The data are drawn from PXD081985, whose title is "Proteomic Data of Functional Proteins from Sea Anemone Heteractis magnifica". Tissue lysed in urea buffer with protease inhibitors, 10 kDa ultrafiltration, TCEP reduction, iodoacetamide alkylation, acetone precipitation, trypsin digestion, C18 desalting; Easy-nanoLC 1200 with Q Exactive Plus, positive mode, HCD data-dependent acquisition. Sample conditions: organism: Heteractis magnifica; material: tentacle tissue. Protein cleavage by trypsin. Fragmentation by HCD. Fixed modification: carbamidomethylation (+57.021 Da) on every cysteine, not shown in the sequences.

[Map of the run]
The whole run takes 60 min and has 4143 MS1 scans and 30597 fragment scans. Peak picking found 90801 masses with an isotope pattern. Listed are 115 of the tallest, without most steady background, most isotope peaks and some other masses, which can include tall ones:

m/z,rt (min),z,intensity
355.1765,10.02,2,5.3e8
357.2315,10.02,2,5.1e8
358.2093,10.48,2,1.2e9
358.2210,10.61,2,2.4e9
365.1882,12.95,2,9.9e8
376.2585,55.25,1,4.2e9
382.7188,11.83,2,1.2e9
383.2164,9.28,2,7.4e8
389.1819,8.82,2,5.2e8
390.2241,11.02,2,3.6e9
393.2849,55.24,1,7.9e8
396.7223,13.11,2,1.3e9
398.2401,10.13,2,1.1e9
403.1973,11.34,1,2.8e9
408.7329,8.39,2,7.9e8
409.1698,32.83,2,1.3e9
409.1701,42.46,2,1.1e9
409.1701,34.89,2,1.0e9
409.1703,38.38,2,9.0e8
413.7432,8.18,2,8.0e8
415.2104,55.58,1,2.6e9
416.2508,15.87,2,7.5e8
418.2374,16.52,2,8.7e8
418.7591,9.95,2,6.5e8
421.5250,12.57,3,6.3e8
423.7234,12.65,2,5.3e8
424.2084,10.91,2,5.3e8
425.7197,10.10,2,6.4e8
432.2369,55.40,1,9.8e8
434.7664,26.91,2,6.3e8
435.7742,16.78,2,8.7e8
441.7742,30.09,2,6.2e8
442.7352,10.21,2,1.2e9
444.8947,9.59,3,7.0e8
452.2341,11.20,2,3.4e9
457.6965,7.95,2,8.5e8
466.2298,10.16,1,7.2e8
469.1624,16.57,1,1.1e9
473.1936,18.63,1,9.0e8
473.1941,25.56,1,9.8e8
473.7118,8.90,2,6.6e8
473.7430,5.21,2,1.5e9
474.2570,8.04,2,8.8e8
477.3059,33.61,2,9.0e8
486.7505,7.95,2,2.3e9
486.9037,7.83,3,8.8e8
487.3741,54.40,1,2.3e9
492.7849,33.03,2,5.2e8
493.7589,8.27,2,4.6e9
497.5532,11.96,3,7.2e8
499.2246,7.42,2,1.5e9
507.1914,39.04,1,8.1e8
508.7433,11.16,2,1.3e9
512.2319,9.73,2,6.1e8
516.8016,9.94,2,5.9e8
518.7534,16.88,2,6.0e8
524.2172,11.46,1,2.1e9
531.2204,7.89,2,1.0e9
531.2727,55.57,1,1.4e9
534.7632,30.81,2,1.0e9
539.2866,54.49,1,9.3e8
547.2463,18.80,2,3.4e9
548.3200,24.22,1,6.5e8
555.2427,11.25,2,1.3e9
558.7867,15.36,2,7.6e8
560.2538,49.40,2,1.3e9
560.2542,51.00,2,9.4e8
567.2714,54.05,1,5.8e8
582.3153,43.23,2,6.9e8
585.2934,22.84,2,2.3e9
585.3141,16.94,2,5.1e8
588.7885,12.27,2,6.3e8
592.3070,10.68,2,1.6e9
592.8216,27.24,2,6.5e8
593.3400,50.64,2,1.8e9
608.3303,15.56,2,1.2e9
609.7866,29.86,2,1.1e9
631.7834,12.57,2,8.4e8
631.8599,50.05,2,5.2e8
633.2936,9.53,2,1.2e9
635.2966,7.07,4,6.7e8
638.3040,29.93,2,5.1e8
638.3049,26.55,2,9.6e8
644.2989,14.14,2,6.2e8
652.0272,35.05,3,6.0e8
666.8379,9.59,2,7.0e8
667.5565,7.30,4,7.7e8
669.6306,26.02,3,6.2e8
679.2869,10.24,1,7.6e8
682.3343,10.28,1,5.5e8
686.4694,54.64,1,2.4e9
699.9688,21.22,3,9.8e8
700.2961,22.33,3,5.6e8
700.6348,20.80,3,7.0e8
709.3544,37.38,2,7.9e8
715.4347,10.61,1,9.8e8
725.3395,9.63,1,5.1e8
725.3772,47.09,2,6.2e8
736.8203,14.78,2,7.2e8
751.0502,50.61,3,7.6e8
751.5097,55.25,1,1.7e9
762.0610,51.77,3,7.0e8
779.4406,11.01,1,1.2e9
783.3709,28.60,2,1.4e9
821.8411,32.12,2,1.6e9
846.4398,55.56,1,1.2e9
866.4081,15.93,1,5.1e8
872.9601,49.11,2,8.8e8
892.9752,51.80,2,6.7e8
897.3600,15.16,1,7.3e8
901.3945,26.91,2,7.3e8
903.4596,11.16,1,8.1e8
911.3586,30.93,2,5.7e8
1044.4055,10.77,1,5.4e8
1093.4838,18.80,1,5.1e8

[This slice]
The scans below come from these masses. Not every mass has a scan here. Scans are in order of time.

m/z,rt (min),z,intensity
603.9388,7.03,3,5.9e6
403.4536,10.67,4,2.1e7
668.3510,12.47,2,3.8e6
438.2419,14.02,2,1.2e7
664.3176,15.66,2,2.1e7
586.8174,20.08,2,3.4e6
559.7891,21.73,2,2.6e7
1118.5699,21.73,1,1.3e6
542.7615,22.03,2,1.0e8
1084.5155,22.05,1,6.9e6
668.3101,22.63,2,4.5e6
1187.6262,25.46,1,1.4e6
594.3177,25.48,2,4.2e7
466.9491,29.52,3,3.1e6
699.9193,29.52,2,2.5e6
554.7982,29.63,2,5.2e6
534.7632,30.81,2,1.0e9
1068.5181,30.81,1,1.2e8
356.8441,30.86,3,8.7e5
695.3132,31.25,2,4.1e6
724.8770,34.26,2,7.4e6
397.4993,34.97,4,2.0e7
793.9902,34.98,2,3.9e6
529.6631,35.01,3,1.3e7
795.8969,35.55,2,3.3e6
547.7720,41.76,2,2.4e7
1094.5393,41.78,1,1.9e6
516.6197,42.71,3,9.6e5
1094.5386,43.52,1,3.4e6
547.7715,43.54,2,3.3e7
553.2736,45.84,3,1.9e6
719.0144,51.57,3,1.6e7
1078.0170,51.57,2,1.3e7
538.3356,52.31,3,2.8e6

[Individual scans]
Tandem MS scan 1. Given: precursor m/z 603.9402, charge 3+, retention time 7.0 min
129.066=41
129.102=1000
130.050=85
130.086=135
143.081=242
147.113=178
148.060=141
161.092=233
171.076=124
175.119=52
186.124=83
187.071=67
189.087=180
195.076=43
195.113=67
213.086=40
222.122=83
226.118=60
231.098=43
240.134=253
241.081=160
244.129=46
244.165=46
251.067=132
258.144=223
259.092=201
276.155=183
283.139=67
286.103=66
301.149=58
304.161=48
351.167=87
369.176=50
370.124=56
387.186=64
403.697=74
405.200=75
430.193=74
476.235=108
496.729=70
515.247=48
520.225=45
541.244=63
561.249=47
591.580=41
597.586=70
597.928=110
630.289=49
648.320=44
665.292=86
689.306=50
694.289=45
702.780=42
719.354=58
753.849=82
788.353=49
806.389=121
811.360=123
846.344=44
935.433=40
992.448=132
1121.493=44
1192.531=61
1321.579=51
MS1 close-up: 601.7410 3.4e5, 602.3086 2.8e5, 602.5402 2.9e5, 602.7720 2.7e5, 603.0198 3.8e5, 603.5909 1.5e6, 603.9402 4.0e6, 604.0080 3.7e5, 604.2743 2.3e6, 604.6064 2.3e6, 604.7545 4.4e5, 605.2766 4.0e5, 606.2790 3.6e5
Top hit: STDGKE[+14.0157]GEGESDKAEEK
Assignment confidence: low
Runners-up: STDGKEGE[+14.0157]GESDKAEEK (very low); STDGK[+14.0157]EGEGESDKAEEK (very low)
Too few site-determining ions to place the modification firmly.
What each peak is (top candidate): 147.113: y1, 276.155: y2, 405.200: y3, 476.235: y4, 719.354: y6, 806.389: y7, 403.697: y7 2+, 935.433: y8, 992.448: y9, 496.729: y9 2+, 1121.493: y10, 561.249: y10 2+, 1321.579: y12, 753.849: y14 2+, 811.360: y15 2+, 541.244: y15 3+, 189.087: b2, 689.306: b7, 129.102: y1-H2O, 130.086: y1-NH3, 258.144: y2-H2O, 387.186: y3-H2O, 171.076: b2-H2O, 286.103: b3-H2O, 161.092: a2, 597.928: p-H2O 3+, 301.149: int. DGK

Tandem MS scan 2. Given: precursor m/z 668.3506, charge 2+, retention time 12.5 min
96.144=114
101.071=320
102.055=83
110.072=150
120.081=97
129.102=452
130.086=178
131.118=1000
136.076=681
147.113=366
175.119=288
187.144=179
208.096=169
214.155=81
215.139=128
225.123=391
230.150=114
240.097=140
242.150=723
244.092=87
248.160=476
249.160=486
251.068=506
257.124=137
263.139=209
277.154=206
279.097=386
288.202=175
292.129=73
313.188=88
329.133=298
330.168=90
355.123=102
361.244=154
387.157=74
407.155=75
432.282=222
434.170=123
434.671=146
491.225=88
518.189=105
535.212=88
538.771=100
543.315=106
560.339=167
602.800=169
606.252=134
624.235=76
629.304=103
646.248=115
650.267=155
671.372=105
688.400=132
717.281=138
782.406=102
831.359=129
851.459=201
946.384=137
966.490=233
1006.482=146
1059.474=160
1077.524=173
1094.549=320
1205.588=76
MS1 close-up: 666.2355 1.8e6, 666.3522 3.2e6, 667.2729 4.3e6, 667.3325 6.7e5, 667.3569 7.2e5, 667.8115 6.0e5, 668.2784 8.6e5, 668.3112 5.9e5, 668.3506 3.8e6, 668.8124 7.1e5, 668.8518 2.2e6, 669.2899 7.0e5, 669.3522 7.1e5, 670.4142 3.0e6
Top hit: LQQDYQQAITK
Assignment confidence: very high
What each peak is: 147.113: y1, 248.160: y2, 361.244: y3, 432.282: y4, 560.339: y5, 688.400: y6, 851.459: y7, 966.490: y8, 1094.549: y9, 242.150: b2, 129.102: y1-H2O, 130.086: y1-NH3, 230.150: y2-H2O, 543.315: y5-NH3, 671.372: y6-NH3, 1077.524: y9-NH3, 538.771: y9-H2O 2+, 1205.588: y10-NH3, 602.800: y10-H2O 2+, 225.123: b2-NH3, 214.155: a2, 313.188: int. QAI, 407.155: int. QDY, 491.225: int. YQQA, 535.212: int. QQDY, 101.071: imm(Q), 136.076: imm(Y)

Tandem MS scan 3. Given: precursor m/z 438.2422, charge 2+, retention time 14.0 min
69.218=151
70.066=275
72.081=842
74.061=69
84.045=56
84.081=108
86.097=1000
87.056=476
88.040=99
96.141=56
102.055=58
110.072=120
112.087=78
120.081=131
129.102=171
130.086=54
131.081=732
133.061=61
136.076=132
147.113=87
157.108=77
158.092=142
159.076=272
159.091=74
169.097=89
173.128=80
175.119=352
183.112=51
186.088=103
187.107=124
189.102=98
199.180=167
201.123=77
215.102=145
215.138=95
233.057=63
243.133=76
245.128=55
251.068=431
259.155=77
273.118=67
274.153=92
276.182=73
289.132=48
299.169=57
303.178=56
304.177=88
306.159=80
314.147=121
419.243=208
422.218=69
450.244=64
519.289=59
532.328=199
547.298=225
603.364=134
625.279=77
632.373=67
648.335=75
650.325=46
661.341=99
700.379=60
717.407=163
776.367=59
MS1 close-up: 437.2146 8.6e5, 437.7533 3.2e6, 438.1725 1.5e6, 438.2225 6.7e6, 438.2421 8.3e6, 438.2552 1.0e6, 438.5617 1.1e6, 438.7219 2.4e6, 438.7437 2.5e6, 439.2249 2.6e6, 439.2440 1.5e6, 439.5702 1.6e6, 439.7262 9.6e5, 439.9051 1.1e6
Top hit: SANALLMR
Assignment confidence: very high
What each peak is: 175.119: y1, 306.159: y2, 419.243: y3, 532.328: y4, 603.364: y5, 717.407: y6, 159.076: b2, 273.118: b3, 157.108: y1-H2O, 158.092: y1-NH3, 289.132: y2-NH3, 700.379: y6-NH3, 131.081: a2, 299.169: int. NAL, 86.097: imm(L/I), 87.056: imm(N), 112.087: imm(R-NH3)

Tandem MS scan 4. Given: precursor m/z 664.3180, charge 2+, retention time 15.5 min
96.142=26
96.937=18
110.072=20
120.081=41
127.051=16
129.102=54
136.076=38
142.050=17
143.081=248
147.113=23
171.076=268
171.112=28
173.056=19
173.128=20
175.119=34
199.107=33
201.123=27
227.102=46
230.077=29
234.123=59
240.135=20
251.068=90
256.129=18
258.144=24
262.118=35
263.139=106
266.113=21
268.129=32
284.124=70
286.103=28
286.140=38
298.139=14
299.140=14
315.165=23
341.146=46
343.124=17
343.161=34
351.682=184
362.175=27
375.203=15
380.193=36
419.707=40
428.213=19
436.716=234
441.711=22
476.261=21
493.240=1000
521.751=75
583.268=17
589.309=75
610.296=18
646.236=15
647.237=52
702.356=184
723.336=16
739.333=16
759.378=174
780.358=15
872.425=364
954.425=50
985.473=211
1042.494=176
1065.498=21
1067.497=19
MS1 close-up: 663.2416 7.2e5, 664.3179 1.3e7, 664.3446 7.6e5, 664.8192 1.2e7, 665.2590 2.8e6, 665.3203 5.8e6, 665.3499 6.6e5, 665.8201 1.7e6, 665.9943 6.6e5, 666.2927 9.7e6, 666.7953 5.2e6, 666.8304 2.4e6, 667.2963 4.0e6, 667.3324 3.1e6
Top hit: GEVGP[+15.9949]P[+15.9949]GP[+15.9949]AGSAGAR
Assignment confidence: high
What each peak is: 175.119: y1, 589.309: y7, 702.356: y8, 351.682: y8 2+, 759.378: y9, 380.193: y9 2+, 872.425: y10, 436.716: y10 2+, 985.473: y11, 493.240: y11 2+, 1042.494: y12, 521.751: y12 2+, 286.140: b3, 343.161: b4, 739.333: b8, 954.425: b11, 268.129: b3-H2O, 258.144: a3, 315.165: a4, 143.081: int. GP[+15.9949]-CO, 171.076: int. GP[+15.9949], 199.107: int. P[+15.9949]P[+15.9949]-CO, 227.102: int. P[+15.9949]P[+15.9949], 284.124: int. GP[+15.9949]P[+15.9949], 341.146: int. GP[+15.9949]P[+15.9949]G

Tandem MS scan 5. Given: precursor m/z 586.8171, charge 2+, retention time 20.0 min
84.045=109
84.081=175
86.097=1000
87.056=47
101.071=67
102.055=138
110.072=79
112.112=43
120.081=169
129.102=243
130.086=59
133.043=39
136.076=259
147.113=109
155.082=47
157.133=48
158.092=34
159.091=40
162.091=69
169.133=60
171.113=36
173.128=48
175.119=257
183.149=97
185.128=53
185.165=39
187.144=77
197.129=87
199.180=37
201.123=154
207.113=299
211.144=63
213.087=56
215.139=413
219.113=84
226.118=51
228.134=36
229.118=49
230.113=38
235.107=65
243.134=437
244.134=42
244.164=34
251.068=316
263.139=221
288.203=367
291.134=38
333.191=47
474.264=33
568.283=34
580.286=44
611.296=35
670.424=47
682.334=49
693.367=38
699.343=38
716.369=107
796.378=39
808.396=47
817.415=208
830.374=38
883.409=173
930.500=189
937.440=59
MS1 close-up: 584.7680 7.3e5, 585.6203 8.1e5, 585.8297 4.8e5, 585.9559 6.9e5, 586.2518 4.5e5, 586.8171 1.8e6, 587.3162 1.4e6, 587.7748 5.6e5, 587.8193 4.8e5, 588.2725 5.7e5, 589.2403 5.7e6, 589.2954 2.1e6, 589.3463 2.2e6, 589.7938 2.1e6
Top hit: LELTQNADLR
Assignment confidence: very high
What each peak is: 175.119: y1, 288.203: y2, 474.264: y4, 716.369: y6, 817.415: y7, 930.500: y8, 243.134: b2, 158.092: y1-NH3, 699.343: y6-NH3, 682.334: b6-NH3, 215.139: a2, 201.123: int. DL-CO, 229.118: int. DL, 230.113: int. TQ, 84.045: imm(E-H2O), 86.097: imm(L/I), 87.056: imm(N), 101.071: imm(Q), 102.055: imm(E)

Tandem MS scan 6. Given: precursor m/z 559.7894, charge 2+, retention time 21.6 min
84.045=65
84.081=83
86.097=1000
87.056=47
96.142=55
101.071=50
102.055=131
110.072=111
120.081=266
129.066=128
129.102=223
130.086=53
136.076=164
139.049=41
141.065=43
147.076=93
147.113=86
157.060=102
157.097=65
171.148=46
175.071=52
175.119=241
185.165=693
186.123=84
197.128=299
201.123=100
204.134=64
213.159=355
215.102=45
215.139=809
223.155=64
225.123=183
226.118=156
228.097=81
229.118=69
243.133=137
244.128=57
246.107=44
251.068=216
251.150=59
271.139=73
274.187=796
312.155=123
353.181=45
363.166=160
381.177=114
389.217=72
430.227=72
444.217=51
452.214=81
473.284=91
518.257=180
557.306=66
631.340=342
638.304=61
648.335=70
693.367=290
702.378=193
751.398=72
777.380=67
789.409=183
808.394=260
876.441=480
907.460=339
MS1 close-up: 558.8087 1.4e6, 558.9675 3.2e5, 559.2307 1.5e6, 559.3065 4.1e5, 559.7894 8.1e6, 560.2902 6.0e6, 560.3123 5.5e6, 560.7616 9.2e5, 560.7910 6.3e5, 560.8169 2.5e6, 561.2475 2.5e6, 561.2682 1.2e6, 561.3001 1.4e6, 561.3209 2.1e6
Top hit: ELSSALEDVR
Assignment confidence: very high
What each peak is: 175.119: y1, 274.187: y2, 389.217: y3, 518.257: y4, 631.340: y5, 702.378: y6, 789.409: y7, 876.441: y8, 243.133: b2, 225.123: b2-H2O, 312.155: b3-H2O, 102.055: a1, 215.139: a2, 147.076: int. SS-CO, 157.060: int. SS-H2O, 175.071: int. SS, 201.123: int. LS, 215.102: int. DV, 228.097: int. SSA-H2O, 246.107: int. SSA, 84.045: imm(E-H2O), 86.097: imm(L/I)

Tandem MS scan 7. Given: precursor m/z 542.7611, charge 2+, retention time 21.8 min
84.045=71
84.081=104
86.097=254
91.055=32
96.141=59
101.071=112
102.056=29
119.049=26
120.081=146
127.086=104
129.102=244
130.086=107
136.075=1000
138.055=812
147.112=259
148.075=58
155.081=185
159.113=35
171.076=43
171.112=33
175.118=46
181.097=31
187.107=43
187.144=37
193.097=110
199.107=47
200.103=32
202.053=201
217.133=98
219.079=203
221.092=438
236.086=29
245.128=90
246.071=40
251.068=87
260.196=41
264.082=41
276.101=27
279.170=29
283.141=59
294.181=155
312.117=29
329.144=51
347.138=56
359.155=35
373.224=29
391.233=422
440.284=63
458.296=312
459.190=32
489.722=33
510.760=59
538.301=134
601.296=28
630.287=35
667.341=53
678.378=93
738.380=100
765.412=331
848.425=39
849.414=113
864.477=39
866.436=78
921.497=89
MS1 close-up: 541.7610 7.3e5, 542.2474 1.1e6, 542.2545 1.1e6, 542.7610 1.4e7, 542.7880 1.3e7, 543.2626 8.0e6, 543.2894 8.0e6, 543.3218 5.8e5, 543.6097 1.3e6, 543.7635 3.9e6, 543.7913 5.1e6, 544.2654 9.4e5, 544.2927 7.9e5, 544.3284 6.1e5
Top hit: AM[+15.9949]QAEFPFK
Assignment confidence: very high
What each peak is: 147.112: y1, 294.181: y2, 391.233: y3, 538.301: y4, 667.341: y5, 738.380: y6, 866.436: y7, 219.079: b2, 347.138: b3, 129.102: y1-H2O, 130.086: y1-NH3, 373.224: y3-H2O, 848.425: y7-H2O, 849.414: y7-NH3, 155.081: b2-CH4SO, 283.141: b3-CH4SO, 630.287: b6-CH4SO, 510.760: p-CH4SO 2+, 329.144: int. QAE, 84.045: imm(E-H2O), 84.081: imm(K-NH3), 101.071: imm(Q), 102.056: imm(E), 120.081: imm(F)

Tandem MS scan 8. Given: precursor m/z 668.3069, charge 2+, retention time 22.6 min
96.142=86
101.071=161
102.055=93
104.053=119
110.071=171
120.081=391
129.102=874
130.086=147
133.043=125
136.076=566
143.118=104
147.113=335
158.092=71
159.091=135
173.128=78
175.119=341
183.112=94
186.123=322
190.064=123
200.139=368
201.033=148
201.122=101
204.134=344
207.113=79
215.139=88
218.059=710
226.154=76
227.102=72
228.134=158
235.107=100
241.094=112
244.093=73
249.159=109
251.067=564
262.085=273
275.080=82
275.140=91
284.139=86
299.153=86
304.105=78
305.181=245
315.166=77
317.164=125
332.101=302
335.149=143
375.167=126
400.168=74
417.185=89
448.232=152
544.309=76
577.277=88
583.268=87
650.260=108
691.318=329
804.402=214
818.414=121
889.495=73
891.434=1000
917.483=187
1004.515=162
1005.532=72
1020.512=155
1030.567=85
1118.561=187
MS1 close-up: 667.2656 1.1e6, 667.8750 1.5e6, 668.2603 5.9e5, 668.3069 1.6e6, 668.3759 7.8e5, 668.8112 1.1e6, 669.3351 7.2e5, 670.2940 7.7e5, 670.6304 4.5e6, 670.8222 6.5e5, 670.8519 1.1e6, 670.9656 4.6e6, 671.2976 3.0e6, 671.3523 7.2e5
Top hit: GCNISINEICR
Assignment confidence: high
What each peak is: 175.119: y1, 335.149: y2, 448.232: y3, 577.277: y4, 691.318: y5, 804.402: y6, 891.434: y7, 1004.515: y8, 1118.561: y9, 218.059: b2, 332.101: b3, 158.092: y1-NH3, 190.064: a2, 304.105: a3, 315.166: int. NIS, 102.055: imm(E), 133.043: imm(C(cam))

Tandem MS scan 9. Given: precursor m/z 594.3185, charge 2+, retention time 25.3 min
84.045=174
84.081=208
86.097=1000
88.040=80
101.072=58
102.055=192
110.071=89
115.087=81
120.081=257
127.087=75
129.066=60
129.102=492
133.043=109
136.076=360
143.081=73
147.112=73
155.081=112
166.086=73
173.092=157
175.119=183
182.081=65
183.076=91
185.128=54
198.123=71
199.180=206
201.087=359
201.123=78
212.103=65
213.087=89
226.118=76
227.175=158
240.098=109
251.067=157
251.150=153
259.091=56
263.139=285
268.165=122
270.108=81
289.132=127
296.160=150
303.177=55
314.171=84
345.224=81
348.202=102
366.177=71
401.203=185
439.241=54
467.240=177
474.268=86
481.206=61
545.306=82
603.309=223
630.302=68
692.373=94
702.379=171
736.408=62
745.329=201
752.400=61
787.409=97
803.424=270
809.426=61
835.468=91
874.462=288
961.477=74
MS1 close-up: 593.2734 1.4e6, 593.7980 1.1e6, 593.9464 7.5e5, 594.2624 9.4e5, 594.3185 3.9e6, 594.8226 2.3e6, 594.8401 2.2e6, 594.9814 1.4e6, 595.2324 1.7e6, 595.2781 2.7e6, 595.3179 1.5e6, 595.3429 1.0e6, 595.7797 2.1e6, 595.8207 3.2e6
Top hit: EAIATVEELGR
Assignment confidence: very high
What each peak is: 175.119: y1, 345.224: y3, 474.268: y4, 603.309: y5, 702.379: y6, 803.424: y7, 874.462: y8, 201.087: b2, 314.171: b3, 183.076: b2-H2O, 296.160: b3-H2O, 102.055: a1, 173.092: a2, 401.203: int. ATVE, 84.045: imm(E-H2O), 86.097: imm(L/I)

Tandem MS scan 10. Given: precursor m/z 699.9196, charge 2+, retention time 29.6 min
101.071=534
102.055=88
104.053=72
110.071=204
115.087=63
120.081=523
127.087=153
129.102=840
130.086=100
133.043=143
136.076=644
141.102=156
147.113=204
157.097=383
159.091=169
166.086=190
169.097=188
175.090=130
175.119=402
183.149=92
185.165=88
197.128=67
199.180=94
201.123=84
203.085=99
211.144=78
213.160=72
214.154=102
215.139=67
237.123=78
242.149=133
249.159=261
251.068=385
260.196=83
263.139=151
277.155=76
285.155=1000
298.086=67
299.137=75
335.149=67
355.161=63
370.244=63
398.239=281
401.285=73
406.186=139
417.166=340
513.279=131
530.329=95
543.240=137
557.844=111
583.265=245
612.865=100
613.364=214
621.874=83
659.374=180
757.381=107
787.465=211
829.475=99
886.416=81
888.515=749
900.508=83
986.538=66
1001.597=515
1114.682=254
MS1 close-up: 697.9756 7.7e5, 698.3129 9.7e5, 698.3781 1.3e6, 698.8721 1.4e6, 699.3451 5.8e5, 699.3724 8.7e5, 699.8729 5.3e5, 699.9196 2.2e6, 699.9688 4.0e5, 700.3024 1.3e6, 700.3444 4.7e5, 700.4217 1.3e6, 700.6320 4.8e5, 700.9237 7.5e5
Top hit: GVQLITKEELIR
Assignment confidence: very high
What each peak is: 175.119: y1, 401.285: y3, 530.329: y4, 659.374: y5, 787.465: y6, 888.515: y7, 1001.597: y8, 1114.682: y9, 557.844: y9 2+, 621.874: y10 2+, 157.097: b2, 285.155: b3, 398.239: b4, 612.865: b11 2+, 613.364: y10-NH3 2+, 129.102: a2, 370.244: a4, 197.128: int. IT-H2O, 214.154: int. QL-CO, 215.139: int. IT, 242.149: int. QL, 101.071: imm(Q), 102.055: imm(E)

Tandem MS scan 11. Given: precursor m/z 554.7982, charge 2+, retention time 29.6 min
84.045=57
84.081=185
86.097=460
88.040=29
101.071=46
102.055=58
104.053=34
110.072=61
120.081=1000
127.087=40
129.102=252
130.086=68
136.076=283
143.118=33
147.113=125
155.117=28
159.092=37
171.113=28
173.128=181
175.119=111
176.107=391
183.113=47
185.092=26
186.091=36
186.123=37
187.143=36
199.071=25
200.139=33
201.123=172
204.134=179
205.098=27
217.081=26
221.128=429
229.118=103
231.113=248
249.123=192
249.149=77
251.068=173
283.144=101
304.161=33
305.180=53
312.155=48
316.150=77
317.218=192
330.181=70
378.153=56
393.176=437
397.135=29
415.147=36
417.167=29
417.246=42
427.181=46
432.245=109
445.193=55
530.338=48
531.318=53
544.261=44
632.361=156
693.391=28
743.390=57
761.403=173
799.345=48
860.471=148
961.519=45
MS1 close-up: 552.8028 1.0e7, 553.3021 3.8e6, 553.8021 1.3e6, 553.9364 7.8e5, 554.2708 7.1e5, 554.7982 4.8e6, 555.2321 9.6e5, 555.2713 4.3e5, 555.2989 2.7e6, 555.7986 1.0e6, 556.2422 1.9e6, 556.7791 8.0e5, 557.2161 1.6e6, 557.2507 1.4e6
Top hit: FTVETVDIGK
Assignment confidence: very high
What each peak is: 147.113: y1, 204.134: y2, 317.218: y3, 432.245: y4, 531.318: y5, 632.361: y6, 761.403: y7, 860.471: y8, 961.519: y9, 249.123: b2, 129.102: y1-H2O, 130.086: y1-NH3, 186.123: y2-H2O, 743.390: y7-H2O, 231.113: b2-H2O, 330.181: b3-H2O, 221.128: a2, 143.118: int. IG-CO, 171.113: int. IG, 173.128: int. TV-CO, 183.113: int. TV-H2O, 201.123: int. TV, 229.118: int. VE, 316.150: int. TVD, 445.193: int. ETVD, 84.045: imm(E-H2O), 84.081: imm(K-NH3), 86.097: imm(L/I), 88.040: imm(D), 102.055: imm(E), 120.081: imm(F)

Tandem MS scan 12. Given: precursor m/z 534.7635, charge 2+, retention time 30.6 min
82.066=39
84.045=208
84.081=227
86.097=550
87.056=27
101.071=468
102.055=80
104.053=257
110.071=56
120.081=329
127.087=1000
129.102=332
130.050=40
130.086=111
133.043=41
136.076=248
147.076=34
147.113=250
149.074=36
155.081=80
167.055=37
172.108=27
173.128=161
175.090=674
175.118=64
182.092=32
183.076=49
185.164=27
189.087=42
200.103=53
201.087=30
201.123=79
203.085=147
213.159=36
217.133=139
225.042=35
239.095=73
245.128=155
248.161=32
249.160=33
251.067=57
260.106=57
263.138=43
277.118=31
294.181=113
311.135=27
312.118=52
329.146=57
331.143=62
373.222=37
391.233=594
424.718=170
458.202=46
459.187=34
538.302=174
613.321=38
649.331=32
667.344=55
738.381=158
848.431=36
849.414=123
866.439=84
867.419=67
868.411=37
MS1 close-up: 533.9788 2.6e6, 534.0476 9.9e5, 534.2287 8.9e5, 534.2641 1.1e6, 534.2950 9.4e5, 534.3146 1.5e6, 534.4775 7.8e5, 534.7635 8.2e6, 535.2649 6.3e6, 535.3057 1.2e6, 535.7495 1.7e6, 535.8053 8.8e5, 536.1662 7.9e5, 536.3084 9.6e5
Compared with scan 7, the neutral mass is about 16.00 Da lighter. Recurring here: scan 7's y1, y2, y3, y4, y5, y6 and y7. Moved by the same mass: scan 7's b2 to 203.085, b3 to 331.143.
Top hit: AMQAEFPFK
Assignment confidence: very high
What each peak is: 147.113: y1, 294.181: y2, 391.233: y3, 538.302: y4, 667.344: y5, 738.381: y6, 866.439: y7, 203.085: b2, 331.143: b3, 129.102: y1-H2O, 130.086: y1-NH3, 373.222: y3-H2O, 649.331: y5-H2O, 848.431: y7-H2O, 849.414: y7-NH3, 424.718: y7-H2O 2+, 175.090: a2, 311.135: int. QAE-H2O, 329.146: int. QAE, 84.045: imm(E-H2O), 84.081: imm(K-NH3), 101.071: imm(Q), 102.055: imm(E), 104.053: imm(M), 120.081: imm(F)

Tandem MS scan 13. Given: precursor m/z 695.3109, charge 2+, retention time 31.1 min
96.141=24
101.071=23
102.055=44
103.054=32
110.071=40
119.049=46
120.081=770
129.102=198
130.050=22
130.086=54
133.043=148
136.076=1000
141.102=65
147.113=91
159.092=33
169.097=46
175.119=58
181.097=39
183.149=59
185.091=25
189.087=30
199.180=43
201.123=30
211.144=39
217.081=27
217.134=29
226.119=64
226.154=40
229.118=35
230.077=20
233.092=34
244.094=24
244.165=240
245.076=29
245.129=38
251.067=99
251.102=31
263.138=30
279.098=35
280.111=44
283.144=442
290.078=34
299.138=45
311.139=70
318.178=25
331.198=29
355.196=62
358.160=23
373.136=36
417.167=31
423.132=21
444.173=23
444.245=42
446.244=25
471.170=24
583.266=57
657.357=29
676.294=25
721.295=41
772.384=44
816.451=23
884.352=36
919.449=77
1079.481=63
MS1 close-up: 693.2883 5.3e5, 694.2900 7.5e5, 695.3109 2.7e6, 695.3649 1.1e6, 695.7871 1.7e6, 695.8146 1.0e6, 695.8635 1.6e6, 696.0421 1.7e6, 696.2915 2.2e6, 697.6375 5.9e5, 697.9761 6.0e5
Top hit: FYCFDNVAEPK
Assignment confidence: very high
What each peak is: 147.113: y1, 244.165: y2, 444.245: y4, 657.357: y6, 772.384: y7, 919.449: y8, 1079.481: y9, 311.139: b2, 471.170: b3, 129.102: y1-H2O, 130.086: y1-NH3, 226.154: y2-H2O, 355.196: y3-H2O, 283.144: a2, 230.077: int. DN, 423.132: int. CFD, 102.055: imm(E), 120.081: imm(F), 133.043: imm(C(cam)), 136.076: imm(Y)

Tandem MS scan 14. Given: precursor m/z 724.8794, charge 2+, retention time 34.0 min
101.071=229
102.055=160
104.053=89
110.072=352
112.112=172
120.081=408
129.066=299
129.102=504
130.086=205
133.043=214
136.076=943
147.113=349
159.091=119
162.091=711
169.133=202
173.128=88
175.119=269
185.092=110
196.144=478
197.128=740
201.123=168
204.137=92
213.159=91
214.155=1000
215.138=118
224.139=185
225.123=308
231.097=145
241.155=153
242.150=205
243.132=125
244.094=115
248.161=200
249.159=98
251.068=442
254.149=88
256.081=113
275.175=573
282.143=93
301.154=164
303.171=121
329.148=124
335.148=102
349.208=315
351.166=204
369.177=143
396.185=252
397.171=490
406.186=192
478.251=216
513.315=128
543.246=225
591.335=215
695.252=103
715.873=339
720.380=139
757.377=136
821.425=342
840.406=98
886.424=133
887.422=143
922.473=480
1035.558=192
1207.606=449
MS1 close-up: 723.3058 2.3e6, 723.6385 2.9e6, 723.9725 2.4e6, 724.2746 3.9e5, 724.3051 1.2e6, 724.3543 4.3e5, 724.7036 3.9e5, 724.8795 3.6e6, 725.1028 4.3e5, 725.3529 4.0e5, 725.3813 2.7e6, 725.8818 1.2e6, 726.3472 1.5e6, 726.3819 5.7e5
Top hit: QIGDLTSE[+14.0157]LETTK
Assignment confidence: moderate
What each peak is: 147.113: y1, 248.161: y2, 349.208: y3, 478.251: y4, 591.335: y5, 821.425: y7, 922.473: y8, 1035.558: y9, 1207.606: y11, 242.150: b2, 129.102: y1-H2O, 130.086: y1-NH3, 224.139: b2-H2O, 225.123: b2-NH3, 282.143: b3-NH3, 396.185: b4-H2O, 397.171: b4-NH3, 840.406: b8-H2O, 101.071: a1, 214.155: a2, 715.873: p-H2O 2+, 102.055: imm(E)

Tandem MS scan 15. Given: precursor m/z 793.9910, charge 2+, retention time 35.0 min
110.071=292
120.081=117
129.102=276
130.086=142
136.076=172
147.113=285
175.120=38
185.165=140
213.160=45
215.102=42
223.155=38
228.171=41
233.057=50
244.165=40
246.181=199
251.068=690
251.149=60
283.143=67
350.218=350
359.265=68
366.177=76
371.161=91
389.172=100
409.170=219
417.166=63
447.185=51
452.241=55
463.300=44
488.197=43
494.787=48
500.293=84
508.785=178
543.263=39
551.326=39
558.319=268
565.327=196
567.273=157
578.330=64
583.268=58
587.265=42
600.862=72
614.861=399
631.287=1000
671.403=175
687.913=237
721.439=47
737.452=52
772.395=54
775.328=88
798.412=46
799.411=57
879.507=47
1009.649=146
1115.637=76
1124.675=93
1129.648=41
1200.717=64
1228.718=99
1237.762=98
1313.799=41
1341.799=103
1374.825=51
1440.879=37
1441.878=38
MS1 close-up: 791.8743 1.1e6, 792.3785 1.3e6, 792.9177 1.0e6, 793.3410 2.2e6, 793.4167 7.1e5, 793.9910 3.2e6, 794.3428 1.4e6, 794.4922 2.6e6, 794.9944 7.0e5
Top hit: IVHLDVRPANILVK
Assignment confidence: very high
What each peak is: 147.113: y1, 246.181: y2, 359.265: y3, 1009.649: y9, 1124.675: y10, 1237.762: y11, 1374.825: y12, 687.913: y12 2+, 737.452: y13 2+, 213.160: b2, 350.218: b3, 463.300: b4, 578.330: b5, 1115.637: b10, 558.319: b10 2+, 1228.718: b11, 614.861: b11 2+, 1341.799: b12, 671.403: b12 2+, 1440.879: b13, 129.102: y1-H2O, 130.086: y1-NH3, 228.171: y2-H2O, 185.165: a2, 1200.717: a11, 1313.799: a12, 215.102: int. DV, 223.155: int. HL-CO, 251.149: int. HL, 366.177: int. HLD, 110.071: imm(H), 1441.878: b13 M+1

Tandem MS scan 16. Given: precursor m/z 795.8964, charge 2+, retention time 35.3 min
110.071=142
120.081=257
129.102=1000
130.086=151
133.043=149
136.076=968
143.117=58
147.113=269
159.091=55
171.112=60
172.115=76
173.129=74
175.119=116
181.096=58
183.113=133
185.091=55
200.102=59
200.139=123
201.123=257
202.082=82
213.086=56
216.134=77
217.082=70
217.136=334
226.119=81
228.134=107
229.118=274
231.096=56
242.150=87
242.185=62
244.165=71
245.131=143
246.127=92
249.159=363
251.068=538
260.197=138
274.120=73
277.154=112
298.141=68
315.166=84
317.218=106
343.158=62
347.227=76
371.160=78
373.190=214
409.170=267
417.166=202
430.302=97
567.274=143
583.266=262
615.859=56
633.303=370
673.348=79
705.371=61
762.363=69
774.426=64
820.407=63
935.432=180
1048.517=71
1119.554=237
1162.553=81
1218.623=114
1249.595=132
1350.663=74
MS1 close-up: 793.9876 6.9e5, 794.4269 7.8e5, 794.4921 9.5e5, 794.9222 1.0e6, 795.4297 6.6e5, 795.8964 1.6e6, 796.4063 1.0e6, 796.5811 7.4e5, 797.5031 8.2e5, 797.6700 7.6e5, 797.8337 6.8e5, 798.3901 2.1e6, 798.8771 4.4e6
Top hit: IDISNIDDTQESKI
Assignment confidence: high
What each peak is: 260.197: y2, 347.227: y3, 705.371: y6, 820.407: y7, 935.432: y8, 1048.517: y9, 1162.553: y10, 1249.595: y11, 229.118: b2, 242.185: y2-H2O, 201.123: a2

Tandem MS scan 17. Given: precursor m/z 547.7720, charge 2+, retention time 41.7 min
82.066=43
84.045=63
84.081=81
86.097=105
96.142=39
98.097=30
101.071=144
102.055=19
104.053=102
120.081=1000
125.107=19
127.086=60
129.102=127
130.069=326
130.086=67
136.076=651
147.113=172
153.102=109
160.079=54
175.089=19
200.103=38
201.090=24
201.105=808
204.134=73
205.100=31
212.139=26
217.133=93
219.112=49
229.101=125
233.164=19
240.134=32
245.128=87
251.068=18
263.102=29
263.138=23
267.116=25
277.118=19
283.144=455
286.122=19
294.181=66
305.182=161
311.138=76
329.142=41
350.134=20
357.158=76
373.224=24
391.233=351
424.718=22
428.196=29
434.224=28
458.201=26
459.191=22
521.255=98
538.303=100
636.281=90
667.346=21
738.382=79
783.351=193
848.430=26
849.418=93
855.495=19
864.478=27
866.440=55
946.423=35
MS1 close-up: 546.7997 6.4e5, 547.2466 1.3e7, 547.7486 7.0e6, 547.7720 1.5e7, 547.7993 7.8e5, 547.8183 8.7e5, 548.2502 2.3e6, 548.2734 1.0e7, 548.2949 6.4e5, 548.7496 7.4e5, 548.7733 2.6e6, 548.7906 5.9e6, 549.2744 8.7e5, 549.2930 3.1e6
Relative to scan 12, this peptide measures about 26.02 Da heavier. Shared peaks include scan 12's y1, y2, y3, y4, y5, y6 and y7. Moved by the same mass: scan 12's b2 to 229.101, b3 to 357.158.
Top hit: [+26.0157]-AMQAEFPFK
Assignment confidence: high
What each peak is: 147.113: y1, 294.181: y2, 391.233: y3, 538.303: y4, 667.346: y5, 738.382: y6, 866.440: y7, 229.101: b2, 357.158: b3, 428.196: b4, 129.102: y1-H2O, 130.086: y1-NH3, 373.224: y3-H2O, 848.430: y7-H2O, 849.418: y7-NH3, 424.718: y7-H2O 2+, 783.351: b7-H2O, 201.105: a2, 200.103: int. QA, 217.133: int. FP-CO, 245.128: int. FP, 277.118: int. EF, 84.045: imm(E-H2O), 84.081: imm(K-NH3), 101.071: imm(Q), 102.055: imm(E), 104.053: imm(M), 120.081: imm(F)

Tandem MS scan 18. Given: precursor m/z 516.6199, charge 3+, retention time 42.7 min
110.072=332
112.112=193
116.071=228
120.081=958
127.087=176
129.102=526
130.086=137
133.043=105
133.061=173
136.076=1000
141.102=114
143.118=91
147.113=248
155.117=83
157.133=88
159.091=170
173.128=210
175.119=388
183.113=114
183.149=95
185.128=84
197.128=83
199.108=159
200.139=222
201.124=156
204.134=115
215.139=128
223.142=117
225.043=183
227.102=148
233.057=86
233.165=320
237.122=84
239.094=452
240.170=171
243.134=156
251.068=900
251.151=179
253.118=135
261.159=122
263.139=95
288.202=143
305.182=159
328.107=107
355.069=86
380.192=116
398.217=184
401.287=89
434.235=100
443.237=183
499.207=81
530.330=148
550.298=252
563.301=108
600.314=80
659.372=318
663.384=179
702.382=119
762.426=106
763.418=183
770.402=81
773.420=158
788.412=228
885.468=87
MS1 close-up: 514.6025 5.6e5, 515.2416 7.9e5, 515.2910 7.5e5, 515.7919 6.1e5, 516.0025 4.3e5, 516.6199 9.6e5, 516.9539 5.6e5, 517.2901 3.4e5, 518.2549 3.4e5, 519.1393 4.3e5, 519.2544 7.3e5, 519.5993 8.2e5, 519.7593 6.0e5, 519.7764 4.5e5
Top hit: LEHLGIPEEELLR
Assignment confidence: very high
What each peak is: 175.119: y1, 288.202: y2, 401.287: y3, 530.330: y4, 659.372: y5, 788.412: y6, 885.468: y7, 443.237: y7 2+, 243.134: b2, 380.192: b3, 550.298: b5, 663.384: b6, 770.402: y6-H2O, 434.235: y7-H2O 2+, 215.139: a2, 110.072: imm(H)

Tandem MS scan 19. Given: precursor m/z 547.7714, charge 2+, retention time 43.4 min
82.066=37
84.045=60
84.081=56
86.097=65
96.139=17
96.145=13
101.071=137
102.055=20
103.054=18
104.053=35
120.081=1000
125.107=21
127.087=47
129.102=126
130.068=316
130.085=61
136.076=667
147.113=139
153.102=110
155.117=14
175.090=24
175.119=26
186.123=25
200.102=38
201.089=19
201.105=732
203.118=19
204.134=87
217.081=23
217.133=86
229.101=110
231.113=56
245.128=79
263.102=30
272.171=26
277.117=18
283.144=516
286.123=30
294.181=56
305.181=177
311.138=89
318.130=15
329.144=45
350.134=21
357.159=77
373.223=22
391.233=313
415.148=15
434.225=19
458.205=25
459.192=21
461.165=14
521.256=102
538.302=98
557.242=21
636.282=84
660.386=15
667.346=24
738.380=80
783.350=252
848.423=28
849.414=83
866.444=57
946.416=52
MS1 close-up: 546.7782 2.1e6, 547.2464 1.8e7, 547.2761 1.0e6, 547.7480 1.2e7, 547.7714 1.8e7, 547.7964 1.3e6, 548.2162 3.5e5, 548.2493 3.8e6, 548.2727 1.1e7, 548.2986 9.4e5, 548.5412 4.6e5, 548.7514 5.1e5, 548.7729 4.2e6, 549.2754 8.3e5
Same precursor as scan 17, but 2 min later. Recurring here: that scan's b3, y1, y2, y3, y4, y5, y6 and y7.
Top hit: [+26.0157]-AMQAEFPFK
Assignment confidence: high
What each peak is: 147.113: y1, 294.181: y2, 391.233: y3, 538.302: y4, 667.346: y5, 738.380: y6, 866.444: y7, 229.101: b2, 357.159: b3, 557.242: b5, 129.102: y1-H2O, 130.085: y1-NH3, 373.223: y3-H2O, 848.423: y7-H2O, 849.414: y7-NH3, 783.350: b7-H2O, 201.105: a2, 200.102: int. QA, 217.133: int. FP-CO, 245.128: int. FP, 277.117: int. EF, 311.138: int. QAE-H2O, 329.144: int. QAE, 84.045: imm(E-H2O), 84.081: imm(K-NH3), 101.071: imm(Q), 102.055: imm(E), 104.053: imm(M), 120.081: imm(F)

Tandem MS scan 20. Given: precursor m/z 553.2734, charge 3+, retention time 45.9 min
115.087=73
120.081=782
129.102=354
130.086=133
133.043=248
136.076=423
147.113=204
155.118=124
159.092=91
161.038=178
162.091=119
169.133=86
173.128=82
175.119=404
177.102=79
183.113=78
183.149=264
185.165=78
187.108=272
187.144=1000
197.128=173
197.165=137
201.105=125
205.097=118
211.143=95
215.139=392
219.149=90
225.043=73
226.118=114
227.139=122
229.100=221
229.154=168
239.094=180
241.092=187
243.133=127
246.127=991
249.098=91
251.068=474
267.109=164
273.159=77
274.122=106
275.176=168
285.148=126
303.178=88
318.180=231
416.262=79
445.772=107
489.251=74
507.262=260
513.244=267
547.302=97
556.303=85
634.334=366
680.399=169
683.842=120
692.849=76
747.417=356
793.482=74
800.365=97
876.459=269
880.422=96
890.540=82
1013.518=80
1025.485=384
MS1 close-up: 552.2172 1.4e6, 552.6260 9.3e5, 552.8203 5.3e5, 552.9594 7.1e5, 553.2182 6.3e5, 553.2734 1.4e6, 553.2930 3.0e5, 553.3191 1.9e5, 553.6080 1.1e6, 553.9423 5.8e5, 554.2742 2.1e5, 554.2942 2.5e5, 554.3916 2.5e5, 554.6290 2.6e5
Top hit: CIELEHELSMLQR
Assignment confidence: very high
What each peak is: 175.119: y1, 303.178: y2, 416.262: y3, 547.302: y4, 634.334: y5, 747.417: y6, 876.459: y7, 1013.518: y8, 507.262: y8 2+, 692.849: y11 2+, 274.122: b2, 683.842: y11-H2O 2+, 133.043: a1, 246.127: a2

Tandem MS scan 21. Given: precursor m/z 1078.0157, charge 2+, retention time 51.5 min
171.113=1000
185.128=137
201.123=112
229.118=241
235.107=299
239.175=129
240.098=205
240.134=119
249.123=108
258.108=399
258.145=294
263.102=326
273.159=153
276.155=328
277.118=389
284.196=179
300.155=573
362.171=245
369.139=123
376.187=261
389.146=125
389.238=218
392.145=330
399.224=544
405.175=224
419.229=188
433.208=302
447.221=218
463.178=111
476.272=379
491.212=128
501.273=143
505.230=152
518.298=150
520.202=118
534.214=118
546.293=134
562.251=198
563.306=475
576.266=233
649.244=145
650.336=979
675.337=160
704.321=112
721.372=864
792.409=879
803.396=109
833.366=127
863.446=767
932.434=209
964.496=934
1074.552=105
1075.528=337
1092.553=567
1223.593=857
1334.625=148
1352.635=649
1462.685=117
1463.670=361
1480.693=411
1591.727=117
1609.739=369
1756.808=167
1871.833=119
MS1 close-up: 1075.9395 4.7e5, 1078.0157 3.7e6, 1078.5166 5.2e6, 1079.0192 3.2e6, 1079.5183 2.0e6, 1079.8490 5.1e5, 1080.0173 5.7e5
Top hit: VALDFEQEMQTAAASSSLEK
Assignment confidence: very high
What each peak is: 276.155: y2, 389.238: y3, 476.272: y4, 563.306: y5, 650.336: y6, 721.372: y7, 792.409: y8, 863.446: y9, 964.496: y10, 1092.553: y11, 1223.593: y12, 1352.635: y13, 1480.693: y14, 1609.739: y15, 1756.808: y16, 1871.833: y17, 171.113: b2, 284.196: b3, 399.224: b4, 546.293: b5, 675.337: b6, 803.396: b7, 932.434: b8, 258.145: y2-H2O, 1074.552: y11-H2O, 1075.528: y11-NH3, 1334.625: y13-H2O, 1462.685: y14-H2O, 1463.670: y14-NH3, 1591.727: y15-H2O, 518.298: a5, 185.128: int. AL, 201.123: int. SL, 229.118: int. LD, 235.107: int. DF-CO, 240.098: int. EQ-H2O, 249.123: int. FE-CO, 258.108: int. EQ, 263.102: int. DF, 277.118: int. FE, 300.155: int. ALD, 376.187: int. LDF, 389.146: int. QEM, 392.145: int. DFE, 405.175: int. FEQ, 447.221: int. ALDF, 505.230: int. LDFE, 520.202: int. DFEQ

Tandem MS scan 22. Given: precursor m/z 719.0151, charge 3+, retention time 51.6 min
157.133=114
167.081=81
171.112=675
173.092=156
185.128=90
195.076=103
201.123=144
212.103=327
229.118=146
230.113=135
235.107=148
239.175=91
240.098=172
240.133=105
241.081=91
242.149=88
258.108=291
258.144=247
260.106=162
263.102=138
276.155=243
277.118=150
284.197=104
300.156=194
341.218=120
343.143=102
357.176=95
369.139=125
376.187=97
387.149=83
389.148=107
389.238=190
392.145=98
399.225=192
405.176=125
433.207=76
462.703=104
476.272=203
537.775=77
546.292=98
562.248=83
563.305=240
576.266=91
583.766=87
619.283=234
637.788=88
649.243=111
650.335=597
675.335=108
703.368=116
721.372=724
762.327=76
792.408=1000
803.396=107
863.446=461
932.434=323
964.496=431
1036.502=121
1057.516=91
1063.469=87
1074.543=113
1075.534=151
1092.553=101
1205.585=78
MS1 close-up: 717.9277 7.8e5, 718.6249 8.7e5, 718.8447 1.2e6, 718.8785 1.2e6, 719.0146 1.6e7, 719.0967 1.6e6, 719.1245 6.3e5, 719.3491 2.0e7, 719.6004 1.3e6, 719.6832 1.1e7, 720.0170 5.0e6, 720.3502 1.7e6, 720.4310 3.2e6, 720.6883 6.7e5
The same neutral mass as scan 21, in a different charge state and at about the same time. Recurring here: scan 21's y4, y5, y6, y7, y8, y9, y10 and y11.
Top hit: VALDFEQEMQTAAASSSLEK
Assignment confidence: very high
What each peak is: 276.155: y2, 389.238: y3, 476.272: y4, 563.305: y5, 650.335: y6, 721.372: y7, 792.408: y8, 863.446: y9, 964.496: y10, 1092.553: y11, 171.112: b2, 284.197: b3, 399.225: b4, 546.292: b5, 675.335: b6, 803.396: b7, 932.434: b8, 1063.469: b9, 258.144: y2-H2O, 703.368: y7-H2O, 1074.543: y11-H2O, 1075.534: y11-NH3, 537.775: y11-H2O 2+, 1205.585: y12-H2O, 157.133: int. AL-CO, 173.092: int. TA, 185.128: int. AL, 201.123: int. SL, 212.103: int. QT-H2O, 229.118: int. LD, 230.113: int. QT, 235.107: int. DF-CO, 240.098: int. EQ-H2O, 258.108: int. EQ, 260.106: int. MQ, 263.102: int. DF, 277.118: int. FE, 300.156: int. ALD, 369.139: int. EQE-H2O, 376.187: int. LDF, 387.149: int. EQE, 389.148: int. QEM, 392.145: int. DFE, 405.176: int. FEQ

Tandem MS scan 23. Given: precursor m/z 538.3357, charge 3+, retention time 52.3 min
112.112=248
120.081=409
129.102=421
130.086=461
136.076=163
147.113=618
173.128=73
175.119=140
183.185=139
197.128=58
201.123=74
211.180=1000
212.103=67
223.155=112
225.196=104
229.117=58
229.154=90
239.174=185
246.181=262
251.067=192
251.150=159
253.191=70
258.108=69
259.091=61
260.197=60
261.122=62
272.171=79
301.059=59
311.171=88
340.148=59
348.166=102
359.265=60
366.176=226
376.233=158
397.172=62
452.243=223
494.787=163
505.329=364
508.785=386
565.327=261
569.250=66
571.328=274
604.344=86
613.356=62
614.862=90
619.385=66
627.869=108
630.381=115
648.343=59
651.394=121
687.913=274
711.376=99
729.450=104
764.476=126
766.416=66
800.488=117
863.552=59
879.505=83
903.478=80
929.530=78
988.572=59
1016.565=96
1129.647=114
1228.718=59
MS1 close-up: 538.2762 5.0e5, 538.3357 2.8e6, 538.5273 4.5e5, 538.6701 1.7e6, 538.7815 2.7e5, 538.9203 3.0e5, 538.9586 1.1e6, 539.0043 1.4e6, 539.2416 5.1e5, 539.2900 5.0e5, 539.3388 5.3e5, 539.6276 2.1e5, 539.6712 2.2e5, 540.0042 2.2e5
Against scan 15, this peptide measures about 26.02 Da heavier. The peaks in common include scan 15's y1, y2, y3 and y12 2+. Shifted by that mass, divided by the ion's charge: that scan's b2 to 239.174, b3 to 376.233, b5 to 604.344, b10 2+ to 571.328, b11 2+ to 627.869.
Top hit: [+26.0157]-IVHLDVRPANILVK
Assignment confidence: moderate
What each peak is: 147.113: y1, 246.181: y2, 359.265: y3, 505.329: y9 2+, 619.385: y11 2+, 687.913: y12 2+, 239.174: b2, 376.233: b3, 604.344: b5, 571.328: b10 2+, 627.869: b11 2+, 129.102: y1-H2O, 130.086: y1-NH3, 229.154: y2-NH3, 112.112: a1, 211.180: a2, 201.123: int. LD-CO, 223.155: int. HL-CO, 229.117: int. LD, 251.150: int. HL, 366.176: int. HLD

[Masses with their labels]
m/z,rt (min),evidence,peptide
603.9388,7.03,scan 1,STDGKE[+14.0157]GEGESDKAEEK (uncertain)
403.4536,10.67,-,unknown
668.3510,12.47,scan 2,LQQDYQQAITK
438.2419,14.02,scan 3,SANALLMR
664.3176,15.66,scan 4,GEVGP[+15.9949]P[+15.9949]GP[+15.9949]AGSAGAR
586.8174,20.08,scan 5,LELTQNADLR
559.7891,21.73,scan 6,ELSSALEDVR
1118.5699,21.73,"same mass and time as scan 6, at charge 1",ELSSALEDVR
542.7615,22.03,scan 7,AM[+15.9949]QAEFPFK
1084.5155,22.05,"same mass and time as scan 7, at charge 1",AM[+15.9949]QAEFPFK
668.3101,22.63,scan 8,GCNISINEICR
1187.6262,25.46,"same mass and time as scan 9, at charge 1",EAIATVEELGR
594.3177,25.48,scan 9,EAIATVEELGR
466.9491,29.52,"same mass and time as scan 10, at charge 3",GVQLITKEELIR
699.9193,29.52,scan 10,GVQLITKEELIR
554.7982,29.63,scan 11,FTVETVDIGK
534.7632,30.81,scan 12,AMQAEFPFK
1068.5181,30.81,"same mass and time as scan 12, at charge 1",AMQAEFPFK
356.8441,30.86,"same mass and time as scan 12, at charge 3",AMQAEFPFK
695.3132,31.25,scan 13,FYCFDNVAEPK
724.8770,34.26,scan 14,QIGDLTSE[+14.0157]LETTK (uncertain)
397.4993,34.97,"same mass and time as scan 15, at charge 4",IVHLDVRPANILVK
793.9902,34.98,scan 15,IVHLDVRPANILVK
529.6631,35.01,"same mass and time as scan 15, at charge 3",IVHLDVRPANILVK
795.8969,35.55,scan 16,IDISNIDDTQESKI
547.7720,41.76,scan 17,[+26.0157]-AMQAEFPFK
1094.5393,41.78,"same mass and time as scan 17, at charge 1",[+26.0157]-AMQAEFPFK
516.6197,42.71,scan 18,LEHLGIPEEELLR
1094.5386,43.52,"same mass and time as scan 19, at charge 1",[+26.0157]-AMQAEFPFK
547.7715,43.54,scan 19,[+26.0157]-AMQAEFPFK
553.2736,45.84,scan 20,CIELEHELSMLQR
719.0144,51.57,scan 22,VALDFEQEMQTAAASSSLEK
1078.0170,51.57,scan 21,VALDFEQEMQTAAASSSLEK
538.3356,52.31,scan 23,[+26.0157]-IVHLDVRPANILVK (uncertain)